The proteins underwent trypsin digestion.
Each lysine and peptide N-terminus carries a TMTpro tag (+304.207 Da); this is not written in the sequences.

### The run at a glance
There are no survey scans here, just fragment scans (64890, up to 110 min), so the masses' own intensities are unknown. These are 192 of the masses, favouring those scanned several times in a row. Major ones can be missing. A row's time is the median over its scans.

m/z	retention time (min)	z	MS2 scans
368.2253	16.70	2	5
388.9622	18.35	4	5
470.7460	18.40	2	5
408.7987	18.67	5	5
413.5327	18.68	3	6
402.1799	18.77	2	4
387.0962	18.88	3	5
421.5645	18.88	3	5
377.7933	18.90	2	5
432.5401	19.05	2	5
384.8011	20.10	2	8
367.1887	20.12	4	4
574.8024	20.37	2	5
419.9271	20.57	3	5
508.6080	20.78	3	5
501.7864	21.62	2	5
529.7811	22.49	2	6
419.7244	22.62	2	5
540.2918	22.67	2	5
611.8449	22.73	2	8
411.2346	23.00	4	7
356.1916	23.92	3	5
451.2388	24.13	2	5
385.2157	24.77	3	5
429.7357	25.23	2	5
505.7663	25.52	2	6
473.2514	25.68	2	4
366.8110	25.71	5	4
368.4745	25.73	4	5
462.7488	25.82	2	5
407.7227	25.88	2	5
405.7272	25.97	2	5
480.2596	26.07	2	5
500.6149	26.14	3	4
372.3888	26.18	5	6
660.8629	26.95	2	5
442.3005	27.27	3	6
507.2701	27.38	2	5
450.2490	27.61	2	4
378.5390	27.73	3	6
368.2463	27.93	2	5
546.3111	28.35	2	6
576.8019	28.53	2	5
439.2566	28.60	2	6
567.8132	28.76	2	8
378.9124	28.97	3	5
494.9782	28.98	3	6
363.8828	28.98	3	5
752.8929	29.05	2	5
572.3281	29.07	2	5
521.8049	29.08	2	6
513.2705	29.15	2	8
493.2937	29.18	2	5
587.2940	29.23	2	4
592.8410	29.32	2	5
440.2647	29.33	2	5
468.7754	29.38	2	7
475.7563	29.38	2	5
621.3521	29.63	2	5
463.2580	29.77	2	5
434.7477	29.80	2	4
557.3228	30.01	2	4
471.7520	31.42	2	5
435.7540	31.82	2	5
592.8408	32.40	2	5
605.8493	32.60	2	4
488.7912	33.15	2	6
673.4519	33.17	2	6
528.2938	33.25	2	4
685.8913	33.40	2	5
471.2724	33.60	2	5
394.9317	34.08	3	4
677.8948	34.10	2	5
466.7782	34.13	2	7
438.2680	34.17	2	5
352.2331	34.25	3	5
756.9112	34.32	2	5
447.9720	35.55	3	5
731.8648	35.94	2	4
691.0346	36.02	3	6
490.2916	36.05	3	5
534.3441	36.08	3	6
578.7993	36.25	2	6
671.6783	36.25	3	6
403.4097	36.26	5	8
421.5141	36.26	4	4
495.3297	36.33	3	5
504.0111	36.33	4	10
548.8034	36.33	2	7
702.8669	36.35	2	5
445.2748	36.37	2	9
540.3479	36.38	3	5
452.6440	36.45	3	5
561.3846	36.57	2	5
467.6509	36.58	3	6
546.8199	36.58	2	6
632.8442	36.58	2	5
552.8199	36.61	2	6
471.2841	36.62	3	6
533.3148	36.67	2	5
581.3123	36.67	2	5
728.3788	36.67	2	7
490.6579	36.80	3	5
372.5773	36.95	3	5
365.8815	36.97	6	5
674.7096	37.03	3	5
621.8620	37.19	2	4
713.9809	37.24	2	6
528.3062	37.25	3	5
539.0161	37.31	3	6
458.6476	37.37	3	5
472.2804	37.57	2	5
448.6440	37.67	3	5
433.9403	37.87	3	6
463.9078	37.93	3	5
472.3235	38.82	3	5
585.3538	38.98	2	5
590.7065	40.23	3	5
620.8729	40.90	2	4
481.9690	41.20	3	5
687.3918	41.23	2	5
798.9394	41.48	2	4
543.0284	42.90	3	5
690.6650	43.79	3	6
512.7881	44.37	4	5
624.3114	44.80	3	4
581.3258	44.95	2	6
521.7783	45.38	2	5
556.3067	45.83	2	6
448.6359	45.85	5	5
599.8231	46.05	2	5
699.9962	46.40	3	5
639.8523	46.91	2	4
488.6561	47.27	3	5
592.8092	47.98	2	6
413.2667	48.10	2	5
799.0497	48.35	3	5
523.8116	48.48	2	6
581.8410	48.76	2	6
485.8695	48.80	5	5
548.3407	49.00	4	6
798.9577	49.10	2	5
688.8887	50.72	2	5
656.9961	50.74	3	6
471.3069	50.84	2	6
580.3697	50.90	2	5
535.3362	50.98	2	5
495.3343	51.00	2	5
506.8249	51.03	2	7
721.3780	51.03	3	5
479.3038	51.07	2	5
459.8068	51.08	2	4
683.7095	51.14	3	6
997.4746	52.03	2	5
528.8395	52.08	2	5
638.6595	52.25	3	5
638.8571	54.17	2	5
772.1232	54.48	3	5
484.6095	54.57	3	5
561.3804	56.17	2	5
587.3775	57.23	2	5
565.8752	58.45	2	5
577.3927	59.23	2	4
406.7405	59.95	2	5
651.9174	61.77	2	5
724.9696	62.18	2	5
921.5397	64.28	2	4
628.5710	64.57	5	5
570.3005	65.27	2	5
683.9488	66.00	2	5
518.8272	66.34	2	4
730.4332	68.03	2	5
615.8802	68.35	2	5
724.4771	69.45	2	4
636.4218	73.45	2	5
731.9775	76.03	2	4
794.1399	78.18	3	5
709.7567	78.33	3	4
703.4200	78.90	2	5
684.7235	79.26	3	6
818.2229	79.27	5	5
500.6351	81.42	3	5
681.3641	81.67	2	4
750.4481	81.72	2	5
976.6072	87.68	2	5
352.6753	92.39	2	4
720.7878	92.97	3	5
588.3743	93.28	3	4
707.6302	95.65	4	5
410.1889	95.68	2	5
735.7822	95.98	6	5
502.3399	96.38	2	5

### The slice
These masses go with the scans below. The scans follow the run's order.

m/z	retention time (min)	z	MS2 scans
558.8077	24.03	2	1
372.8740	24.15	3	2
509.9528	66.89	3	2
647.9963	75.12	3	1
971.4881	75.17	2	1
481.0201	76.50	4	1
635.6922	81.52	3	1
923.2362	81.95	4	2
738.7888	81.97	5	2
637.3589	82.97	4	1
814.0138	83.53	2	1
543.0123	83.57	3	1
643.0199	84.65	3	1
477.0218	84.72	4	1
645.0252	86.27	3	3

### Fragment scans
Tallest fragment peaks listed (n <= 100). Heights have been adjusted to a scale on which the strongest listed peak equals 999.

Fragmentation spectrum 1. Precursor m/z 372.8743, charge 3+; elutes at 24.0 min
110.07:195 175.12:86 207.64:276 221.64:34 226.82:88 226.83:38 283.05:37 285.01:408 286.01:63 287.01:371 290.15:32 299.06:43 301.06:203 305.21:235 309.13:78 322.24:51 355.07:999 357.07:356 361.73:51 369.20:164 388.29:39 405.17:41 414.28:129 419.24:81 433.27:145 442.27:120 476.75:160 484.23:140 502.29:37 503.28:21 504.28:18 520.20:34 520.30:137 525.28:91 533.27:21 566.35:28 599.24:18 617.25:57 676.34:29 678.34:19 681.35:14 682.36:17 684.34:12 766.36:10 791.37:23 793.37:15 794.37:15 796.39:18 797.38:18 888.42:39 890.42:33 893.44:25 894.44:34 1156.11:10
Marked peaks: y1 (175.12), y3 (369.20), y4 (484.23), y6 (684.34), b1 (433.27), b2 (520.30), b2-H2O (502.29), b2-NH3 (503.28), immonium H (110.07), whole tag (305.21)
Top candidate: QSLDGHR (95%)

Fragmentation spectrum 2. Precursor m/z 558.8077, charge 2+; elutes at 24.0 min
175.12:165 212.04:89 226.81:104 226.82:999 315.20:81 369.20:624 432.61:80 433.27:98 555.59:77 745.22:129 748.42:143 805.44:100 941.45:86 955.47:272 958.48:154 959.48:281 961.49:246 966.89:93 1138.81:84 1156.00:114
The same neutral mass as scan 1, in a different charge state and at about the same time. Shared peaks include that scan's b1, y1 and y3.
Marked peaks: y1 (175.12), y3 (369.20), b1 (433.27), b4 (748.42), b5 (805.44)
Top candidate: QSLDGHR (90%)

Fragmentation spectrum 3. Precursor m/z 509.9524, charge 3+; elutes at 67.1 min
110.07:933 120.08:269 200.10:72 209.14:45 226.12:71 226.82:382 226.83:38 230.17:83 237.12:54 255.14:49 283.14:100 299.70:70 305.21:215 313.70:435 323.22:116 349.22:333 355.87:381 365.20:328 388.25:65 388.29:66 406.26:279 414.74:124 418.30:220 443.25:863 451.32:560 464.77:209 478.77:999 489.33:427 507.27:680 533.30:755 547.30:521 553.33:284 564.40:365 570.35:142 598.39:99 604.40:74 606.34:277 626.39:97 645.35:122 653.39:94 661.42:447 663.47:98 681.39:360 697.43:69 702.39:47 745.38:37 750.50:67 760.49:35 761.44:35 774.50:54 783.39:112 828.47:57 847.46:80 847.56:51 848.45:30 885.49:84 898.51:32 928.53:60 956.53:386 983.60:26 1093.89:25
Marked peaks: y2 (237.12), b1 (418.30), b2 (489.33), b3 (626.39), b3++ (313.70), b4 (697.43), b4++ (349.22), b5 (828.47), b5++ (414.74), b6 (885.49), b6++ (443.25), b7 (956.53), b7++ (478.77), b8++ (547.30), a7 (928.53), immonium H (110.07), immonium F (120.08), whole tag (305.21)
Top candidate: LAHAMGAHVVAF (99%)

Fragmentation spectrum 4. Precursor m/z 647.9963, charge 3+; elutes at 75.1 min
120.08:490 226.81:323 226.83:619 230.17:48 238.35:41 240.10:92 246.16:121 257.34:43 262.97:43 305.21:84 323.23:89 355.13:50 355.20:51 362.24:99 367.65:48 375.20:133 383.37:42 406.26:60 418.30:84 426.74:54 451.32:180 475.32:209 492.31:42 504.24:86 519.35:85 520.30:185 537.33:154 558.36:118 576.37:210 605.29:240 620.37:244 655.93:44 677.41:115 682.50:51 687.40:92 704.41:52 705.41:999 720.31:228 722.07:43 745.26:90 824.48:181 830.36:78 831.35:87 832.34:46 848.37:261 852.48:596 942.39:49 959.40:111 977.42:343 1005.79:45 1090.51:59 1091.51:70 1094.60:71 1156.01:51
Marked peaks: y2 (246.16), y3 (375.20), y4 (504.24), y5 (605.29), y6 (720.31), y7 (848.37), y8 (977.42), y9 (1090.51), b1 (362.24), b2 (475.32), b3 (576.37), b4 (705.41), b5 (852.48), b7 (1094.60), y7-H2O (830.36), y7-NH3 (831.35), y8-H2O (959.40), b3-H2O (558.36), b4-H2O (687.40), a4 (677.41), a5 (824.48), immonium F (120.08), whole tag (305.21), y9 isotope (1091.51)
Top candidate: GITEFIEQDTEEAR (99%)

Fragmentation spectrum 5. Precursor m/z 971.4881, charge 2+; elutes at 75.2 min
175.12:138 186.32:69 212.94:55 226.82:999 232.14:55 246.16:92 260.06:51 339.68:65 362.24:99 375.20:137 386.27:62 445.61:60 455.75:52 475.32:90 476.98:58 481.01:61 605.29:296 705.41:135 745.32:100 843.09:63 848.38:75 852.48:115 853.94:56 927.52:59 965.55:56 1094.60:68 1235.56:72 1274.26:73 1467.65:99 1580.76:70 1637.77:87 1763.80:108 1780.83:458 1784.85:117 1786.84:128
Same neutral mass as scan 4, at another charge and at about the same time. The peaks in common include that scan's b2, b4, b5, b7, y2, y3, y5 and y7.
Marked peaks: y1 (175.12), y2 (246.16), y3 (375.20), y5 (605.29), y7 (848.38), y12 (1467.65), y13 (1580.76), b1 (362.24), b2 (475.32), b4 (705.41), b5 (852.48), b6 (965.55), b7 (1094.60)
Top candidate: GITEFIEQDTEEAR (99%)

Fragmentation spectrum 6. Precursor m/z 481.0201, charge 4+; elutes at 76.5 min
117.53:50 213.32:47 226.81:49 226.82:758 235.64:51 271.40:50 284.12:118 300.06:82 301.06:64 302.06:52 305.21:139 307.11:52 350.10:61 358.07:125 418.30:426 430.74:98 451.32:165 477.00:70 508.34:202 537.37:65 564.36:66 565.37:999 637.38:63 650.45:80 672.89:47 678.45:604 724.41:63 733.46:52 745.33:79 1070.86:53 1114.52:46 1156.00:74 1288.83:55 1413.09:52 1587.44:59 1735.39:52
Marked peaks: y1 (451.32), y2 (508.34), y3 (637.38), y4 (724.41), b1 (418.30), b2 (565.37), b3 (678.45), a2 (537.37), a3 (650.45), int. DSM(ox) (350.10), whole tag (305.21)
Top candidate: LFIVDSM(ox)ASEGK (99%)

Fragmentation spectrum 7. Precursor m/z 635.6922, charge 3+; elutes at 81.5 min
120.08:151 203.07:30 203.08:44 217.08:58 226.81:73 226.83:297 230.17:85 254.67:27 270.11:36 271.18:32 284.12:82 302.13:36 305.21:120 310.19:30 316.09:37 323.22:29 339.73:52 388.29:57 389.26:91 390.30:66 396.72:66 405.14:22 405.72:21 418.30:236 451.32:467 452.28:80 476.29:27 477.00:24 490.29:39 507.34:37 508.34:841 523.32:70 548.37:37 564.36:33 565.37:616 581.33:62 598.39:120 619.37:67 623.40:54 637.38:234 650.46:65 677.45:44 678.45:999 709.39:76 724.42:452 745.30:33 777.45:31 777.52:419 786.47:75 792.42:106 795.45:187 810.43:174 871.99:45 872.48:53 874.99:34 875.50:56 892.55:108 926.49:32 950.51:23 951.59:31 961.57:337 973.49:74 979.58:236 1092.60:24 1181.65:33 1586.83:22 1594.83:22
Compared with scan 6, this peptide measures about 16.00 Da lighter. Recurring here: that scan's b1, b2, b3, y1, y2, y3 and y4.
Marked peaks: y1 (451.32), y2 (508.34), y2++ (254.67), y3 (637.38), y4 (724.42), y5 (795.45), y6 (926.49), b1 (418.30), b2 (565.37), b3 (678.45), b4 (777.52), b5 (892.55), b6 (979.58), b8 (1181.65), y3-H2O (619.37), y3-H2O++ (310.19), y5-H2O (777.45), b6-H2O (961.57), b7-H2O (1092.60), a1 (390.30), a3 (650.46), int. DS (203.07), int. MA (203.08), int. SE (217.08), int. VDS-H2O (284.12), int. VDS (302.13), int. DSMA (405.14), immonium F (120.08), whole tag (305.21)
Top candidate: LFIVDSMASEGK (99%)
Probable co-eluting peptide: FEQTYFSTFK (3+, m/z 636.01): b2 (581.33), y2 (598.39), b3 (709.39), y4 (786.47), b4 (810.43), b5 (973.49)

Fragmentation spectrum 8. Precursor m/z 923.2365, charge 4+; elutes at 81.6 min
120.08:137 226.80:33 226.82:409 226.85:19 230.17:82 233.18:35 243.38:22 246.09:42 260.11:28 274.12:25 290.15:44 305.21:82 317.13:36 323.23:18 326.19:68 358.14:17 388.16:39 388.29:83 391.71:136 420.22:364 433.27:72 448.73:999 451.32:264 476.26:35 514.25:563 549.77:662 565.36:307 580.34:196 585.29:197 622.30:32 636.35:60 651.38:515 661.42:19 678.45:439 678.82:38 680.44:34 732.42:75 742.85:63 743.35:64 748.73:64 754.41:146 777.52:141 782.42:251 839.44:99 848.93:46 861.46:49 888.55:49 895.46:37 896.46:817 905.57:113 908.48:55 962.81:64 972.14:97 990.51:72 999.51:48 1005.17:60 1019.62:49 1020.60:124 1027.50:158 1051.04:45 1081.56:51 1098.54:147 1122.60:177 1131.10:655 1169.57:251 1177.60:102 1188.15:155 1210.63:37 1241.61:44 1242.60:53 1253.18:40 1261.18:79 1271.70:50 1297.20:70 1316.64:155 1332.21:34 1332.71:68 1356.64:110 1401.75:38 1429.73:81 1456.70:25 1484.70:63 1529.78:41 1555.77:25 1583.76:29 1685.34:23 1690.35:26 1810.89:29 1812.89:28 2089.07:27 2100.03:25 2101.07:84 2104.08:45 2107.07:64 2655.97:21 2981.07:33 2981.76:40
Marked peaks: y1 (451.32), y2 (565.36), y3 (678.45), y4 (777.52), y5 (905.57), y6 (1020.60), y8 (1271.70), y8++ (636.35), y10 (1529.78), y14++ (1131.10), y14+++ (754.41), y16++ (1261.18), y18++ (1332.21), b2 (433.27), b3 (580.34), b4 (651.38), b5 (782.42), b6 (839.44), b7 (896.46), b8 (1027.50), b9 (1098.54), b10 (1169.57), b11 (1316.64), b12 (1429.73), y3-NH3 (661.42), y5-NH3 (888.55), y14-NH3++ (1122.60), a8 (999.51), int. MGG (246.09), int. AMG (260.11), int. MAA (274.12), int. AFA (290.15), int. AMGG (317.13), int. NN(deam)Q (358.14), int. PSKD (732.42), int. PSKDE (861.46), int. PSKDEE (990.51), immonium F (120.08), whole tag (305.21), y18++ isotope (1332.71)
Top candidate: GAFAMGGMAAFIPSKDEEHNN(deam)QVLNK (65%); alternatively GAFAMGGMAAFIPSKDEEHN(deam)NQVLNK (30%)

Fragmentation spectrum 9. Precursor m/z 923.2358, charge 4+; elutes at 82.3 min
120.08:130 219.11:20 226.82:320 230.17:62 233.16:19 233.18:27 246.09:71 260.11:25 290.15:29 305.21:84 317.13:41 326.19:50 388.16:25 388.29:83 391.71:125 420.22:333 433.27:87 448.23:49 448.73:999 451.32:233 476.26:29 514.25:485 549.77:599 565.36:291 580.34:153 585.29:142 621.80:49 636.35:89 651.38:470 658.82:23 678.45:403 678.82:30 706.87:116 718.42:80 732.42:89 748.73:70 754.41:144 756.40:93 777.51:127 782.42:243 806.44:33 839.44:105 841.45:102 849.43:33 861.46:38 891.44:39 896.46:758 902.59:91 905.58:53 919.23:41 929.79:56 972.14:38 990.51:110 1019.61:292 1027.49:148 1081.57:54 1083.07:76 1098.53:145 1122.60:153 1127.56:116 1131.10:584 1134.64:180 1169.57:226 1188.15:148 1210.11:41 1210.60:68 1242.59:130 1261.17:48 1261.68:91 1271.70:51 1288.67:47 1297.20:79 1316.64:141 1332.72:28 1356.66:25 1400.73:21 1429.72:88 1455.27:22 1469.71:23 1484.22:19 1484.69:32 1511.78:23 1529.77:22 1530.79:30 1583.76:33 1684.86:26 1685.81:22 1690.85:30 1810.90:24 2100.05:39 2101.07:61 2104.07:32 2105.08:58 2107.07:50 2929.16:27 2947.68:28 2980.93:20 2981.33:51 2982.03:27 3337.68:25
Marked peaks: y1 (451.32), y2 (565.36), y3 (678.45), y4 (777.51), y5 (905.58), y6 (1019.61), y7 (1134.64), y8 (1271.70), y8++ (636.35), y9 (1400.73), y10 (1529.77), y14++ (1131.10), y14+++ (754.41), y16++ (1261.17), b2 (433.27), b3 (580.34), b4 (651.38), b5 (782.42), b6 (839.44), b7 (896.46), b8 (1027.49), b9 (1098.53), b10 (1169.57), b11 (1316.64), b12 (1429.72), b18++ (1210.11), y10-H2O (1511.78), y10-H2O++ (756.40), y14-NH3++ (1122.60), int. AF (219.11), int. MGG (246.09), int. AMG (260.11), int. AFA (290.15), int. AMGG (317.13), int. PSKD (732.42), int. PSKDE (861.46), int. PSKDEE (990.51), immonium F (120.08), whole tag (305.21), y16++ isotope (1261.68), y10 isotope (1530.79)
Top candidate: GAFAMGGMAAFIPSKDEEHN(deam)NQVLNK (98%)

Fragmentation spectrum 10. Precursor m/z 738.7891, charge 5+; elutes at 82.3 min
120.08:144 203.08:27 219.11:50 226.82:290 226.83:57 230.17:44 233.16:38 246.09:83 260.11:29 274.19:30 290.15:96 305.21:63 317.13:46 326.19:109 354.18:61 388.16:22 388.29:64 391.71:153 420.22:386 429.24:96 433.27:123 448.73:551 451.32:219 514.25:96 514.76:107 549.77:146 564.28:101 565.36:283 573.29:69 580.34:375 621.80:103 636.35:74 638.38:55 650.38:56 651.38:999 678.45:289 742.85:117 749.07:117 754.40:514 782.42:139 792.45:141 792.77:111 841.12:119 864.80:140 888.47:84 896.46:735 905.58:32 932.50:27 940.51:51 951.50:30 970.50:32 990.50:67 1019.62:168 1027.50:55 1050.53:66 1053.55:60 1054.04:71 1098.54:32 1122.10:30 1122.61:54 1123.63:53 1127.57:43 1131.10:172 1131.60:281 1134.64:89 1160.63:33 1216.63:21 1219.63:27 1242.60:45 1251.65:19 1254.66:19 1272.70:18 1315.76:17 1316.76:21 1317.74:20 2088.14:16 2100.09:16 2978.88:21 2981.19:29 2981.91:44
Same neutral mass as scan 9, in a different charge state and at about the same time. Recurring here: that scan's y2, y3, y5, y6, y7, y8++, y14++ and y14+++.
Marked peaks: y1 (451.32), y2 (565.36), y3 (678.45), y5 (905.58), y6 (1019.62), y7 (1134.64), y8++ (636.35), y14++ (1131.10), y14+++ (754.40), y16+++ (841.12), y17+++ (864.80), y18+++ (888.47), b2 (433.27), b3 (580.34), b4 (651.38), b5 (782.42), b7 (896.46), b8 (1027.50), b9 (1098.54), y14-H2O++ (1122.10), int. AM (203.08), int. AF (219.11), int. MGG (246.09), int. AMG (260.11), int. AFA (290.15), int. AMGG (317.13), int. PSKDEE (990.50), immonium F (120.08), whole tag (305.21), y14++ isotope (1131.60)
Top candidate: GAFAMGGMAAFIPSKDEEHN(deam)NQVLNK (95%)

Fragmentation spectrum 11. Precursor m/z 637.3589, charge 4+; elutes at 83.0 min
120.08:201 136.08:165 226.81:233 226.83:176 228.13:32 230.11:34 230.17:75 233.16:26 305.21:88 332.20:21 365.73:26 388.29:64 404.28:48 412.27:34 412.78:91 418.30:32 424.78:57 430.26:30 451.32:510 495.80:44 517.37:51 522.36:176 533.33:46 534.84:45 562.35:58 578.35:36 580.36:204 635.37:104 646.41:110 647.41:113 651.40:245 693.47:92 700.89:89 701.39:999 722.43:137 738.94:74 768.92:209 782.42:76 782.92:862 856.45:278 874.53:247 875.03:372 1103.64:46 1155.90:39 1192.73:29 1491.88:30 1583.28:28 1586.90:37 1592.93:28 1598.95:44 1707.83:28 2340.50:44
Marked peaks: y1 (451.32), y2 (580.36), y3 (651.40), y4 (722.43), b2++ (412.78), b4++ (534.84), b5++ (578.35), b7++ (701.39), b8++ (782.92), b9++ (856.45), y2-H2O (562.35), immonium F (120.08), immonium Y (136.08), whole tag (305.21)
Top candidate: SKPFSDMYFLAAEK (99%)

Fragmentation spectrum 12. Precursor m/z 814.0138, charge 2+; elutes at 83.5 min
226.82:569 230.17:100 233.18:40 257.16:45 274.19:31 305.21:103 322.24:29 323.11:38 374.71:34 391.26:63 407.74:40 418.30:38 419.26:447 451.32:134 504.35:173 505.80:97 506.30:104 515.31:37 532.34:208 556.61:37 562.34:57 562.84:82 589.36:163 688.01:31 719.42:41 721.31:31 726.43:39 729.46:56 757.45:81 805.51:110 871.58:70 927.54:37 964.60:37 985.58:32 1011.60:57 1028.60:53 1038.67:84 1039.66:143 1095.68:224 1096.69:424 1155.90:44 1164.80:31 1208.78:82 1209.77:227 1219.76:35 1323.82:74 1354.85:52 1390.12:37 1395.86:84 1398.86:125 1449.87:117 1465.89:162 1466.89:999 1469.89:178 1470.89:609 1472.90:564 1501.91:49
Marked peaks: y2 (274.19), y10 (1038.67), y11 (1095.68), y12 (1208.78), b1 (419.26), b2 (532.34), b3 (589.36), b5 (757.45), b7 (927.54), b8 (1028.60), y2-NH3 (257.16), b2-NH3 (515.31), a1 (391.26), a2 (504.35), a5 (729.46), parent-NH3++ (805.51), whole tag (305.21)
Top candidate: NIGPAGLTIVIVR (99%)

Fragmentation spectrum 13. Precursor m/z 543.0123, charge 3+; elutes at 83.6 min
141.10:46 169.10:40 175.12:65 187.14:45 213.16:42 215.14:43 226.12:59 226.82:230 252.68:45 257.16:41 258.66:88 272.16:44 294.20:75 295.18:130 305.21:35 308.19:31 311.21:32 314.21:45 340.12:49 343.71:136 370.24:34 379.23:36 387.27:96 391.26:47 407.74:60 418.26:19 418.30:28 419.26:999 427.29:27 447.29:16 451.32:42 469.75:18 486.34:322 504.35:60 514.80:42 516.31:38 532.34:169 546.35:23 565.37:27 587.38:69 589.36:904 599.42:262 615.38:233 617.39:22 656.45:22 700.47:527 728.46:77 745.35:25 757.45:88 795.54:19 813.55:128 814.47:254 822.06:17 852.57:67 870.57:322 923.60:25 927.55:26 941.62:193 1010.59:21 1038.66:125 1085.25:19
The same neutral mass as scan 12, in a different charge state and at about the same time. Shared peaks include scan 12's b1, b2, b3, b5, b7 and y10.
Marked peaks: y1 (175.12), y3 (387.27), y4 (486.34), y5 (599.42), y6 (700.47), y7 (813.55), y8 (870.57), y9 (941.62), y10 (1038.66), b1 (419.26), b2 (532.34), b3 (589.36), b5 (757.45), b6 (814.47), b7 (927.55), y2-NH3 (257.16), y3-NH3 (370.24), y7-H2O (795.54), y8-H2O (852.57), y9-H2O (923.60), b8-H2O (1010.59), a1 (391.26), a2 (504.35), int. PA-CO (141.10), int. PA (169.10), int. LT-CO (187.14), int. IV (213.16), int. LT (215.14), int. GPA (226.12), int. GLT (272.16), int. TIV (314.21), int. LTIV (427.29), whole tag (305.21)
Top candidate: NIGPAGLTIVIVR (99%)

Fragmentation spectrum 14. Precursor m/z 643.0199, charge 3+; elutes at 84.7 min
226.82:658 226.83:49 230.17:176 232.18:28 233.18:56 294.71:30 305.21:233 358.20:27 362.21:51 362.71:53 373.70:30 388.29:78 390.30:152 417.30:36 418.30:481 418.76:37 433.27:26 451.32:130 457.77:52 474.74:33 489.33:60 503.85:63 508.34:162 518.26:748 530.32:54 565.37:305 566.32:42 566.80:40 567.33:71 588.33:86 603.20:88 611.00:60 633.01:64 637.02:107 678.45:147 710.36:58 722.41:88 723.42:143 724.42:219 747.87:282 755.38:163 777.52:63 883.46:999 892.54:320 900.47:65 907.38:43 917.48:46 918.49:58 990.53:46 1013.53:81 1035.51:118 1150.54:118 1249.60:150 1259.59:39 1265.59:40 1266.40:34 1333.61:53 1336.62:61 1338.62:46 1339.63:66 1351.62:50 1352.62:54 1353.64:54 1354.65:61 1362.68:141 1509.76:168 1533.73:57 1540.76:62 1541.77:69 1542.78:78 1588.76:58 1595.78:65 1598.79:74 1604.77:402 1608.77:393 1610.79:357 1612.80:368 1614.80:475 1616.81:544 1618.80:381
Against scan 7, this peptide measures about 21.98 Da heavier. The peaks in common include scan 7's b1, b2, b3, b4, b5, y1 and y2.
Marked peaks: y1 (451.32), y2 (508.34), y4++ (373.70), y6++ (474.74), y7 (1035.51), y7++ (518.26), y8 (1150.54), y9 (1249.60), y10 (1362.68), y11 (1509.76), y11++ (755.38), b1 (418.30), b2 (565.37), b3 (678.45), b4 (777.52), b5 (892.54), a1 (390.30), parent-H2O+++ (637.02), whole tag (305.21)
Top candidate: LFIVDSMASEGK with a sodium ion in place of a proton (+21.982 Da); the site is not settled (90%)

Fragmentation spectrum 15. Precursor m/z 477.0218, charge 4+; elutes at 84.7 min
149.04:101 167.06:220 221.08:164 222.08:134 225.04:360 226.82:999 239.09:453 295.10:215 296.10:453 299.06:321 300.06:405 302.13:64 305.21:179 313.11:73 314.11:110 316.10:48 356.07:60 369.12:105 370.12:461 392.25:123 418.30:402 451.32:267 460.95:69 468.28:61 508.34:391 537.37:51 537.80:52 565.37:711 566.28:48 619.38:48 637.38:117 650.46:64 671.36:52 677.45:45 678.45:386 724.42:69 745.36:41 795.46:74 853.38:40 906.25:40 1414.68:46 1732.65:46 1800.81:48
The same neutral mass as scan 7, in a different charge state, but 3 min later. The peaks in common include scan 7's b1, b2, b3, y1, y2, y3, y4 and y5.
Marked peaks: y1 (451.32), y2 (508.34), y3 (637.38), y4 (724.42), y5 (795.46), b1 (418.30), b2 (565.37), b3 (678.45), y3-H2O (619.38), a2 (537.37), a3 (650.46), int. VDS (302.13), whole tag (305.21)
Top candidate: LFIVDSMASEGK (99%)

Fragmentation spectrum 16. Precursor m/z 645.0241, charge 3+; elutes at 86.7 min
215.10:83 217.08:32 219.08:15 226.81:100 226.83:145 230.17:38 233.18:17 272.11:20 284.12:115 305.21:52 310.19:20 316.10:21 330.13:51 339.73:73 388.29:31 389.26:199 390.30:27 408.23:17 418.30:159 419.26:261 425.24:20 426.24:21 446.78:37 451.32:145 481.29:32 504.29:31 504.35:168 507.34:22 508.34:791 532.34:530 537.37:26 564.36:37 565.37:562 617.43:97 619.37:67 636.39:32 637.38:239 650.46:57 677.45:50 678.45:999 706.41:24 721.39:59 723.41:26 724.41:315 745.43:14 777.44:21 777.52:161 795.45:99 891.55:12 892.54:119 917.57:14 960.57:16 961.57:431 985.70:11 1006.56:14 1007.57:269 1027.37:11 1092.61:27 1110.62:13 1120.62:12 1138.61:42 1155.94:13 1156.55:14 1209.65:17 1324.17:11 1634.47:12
Against scan 15, this peptide measures about 27.99 Da heavier. Shared peaks include that scan's b1, b2, b3, y1, y2, y3, y4 and y5.
Marked peaks: y1 (451.32), y2 (508.34), y3 (637.38), y4 (724.41), y5 (795.45), y8 (1156.55), b1 (418.30), b2 (565.37), b3 (678.45), b4 (777.52), b5 (892.54), b6 (1007.57), b7 (1138.61), b8 (1209.65), y3-H2O (619.37), y3-H2O++ (310.19), y4-H2O (706.41), y5-H2O (777.44), a1 (390.30), a2 (537.37), a3 (650.46), a7 (1110.62), int. VD (215.10), int. SE (217.08), int. VDS(fo) (330.13), whole tag (305.21)
Top candidate: LFIVDS(fo)MASEGK (90%)

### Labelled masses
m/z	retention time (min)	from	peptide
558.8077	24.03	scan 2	QSLDGHR
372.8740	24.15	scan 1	QSLDGHR
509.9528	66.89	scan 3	LAHAMGAHVVAF
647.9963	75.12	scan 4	GITEFIEQDTEEAR
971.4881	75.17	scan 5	GITEFIEQDTEEAR
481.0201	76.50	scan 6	LFIVDSM(ox)ASEGK
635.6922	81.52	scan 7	LFIVDSMASEGK
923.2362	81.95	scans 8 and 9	GAFAMGGMAAFIPSKDEEHN(deam)NQVLNK
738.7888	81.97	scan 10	GAFAMGGMAAFIPSKDEEHN(deam)NQVLNK
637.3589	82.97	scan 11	SKPFSDMYFLAAEK
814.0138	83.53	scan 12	NIGPAGLTIVIVR
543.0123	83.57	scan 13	NIGPAGLTIVIVR
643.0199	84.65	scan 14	LFIVDSMASEGK with a sodium ion in place of a proton (+21.982 Da) (unlocalised)
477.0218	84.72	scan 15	LFIVDSMASEGK
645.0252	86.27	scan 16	LFIVDS(fo)MASEGK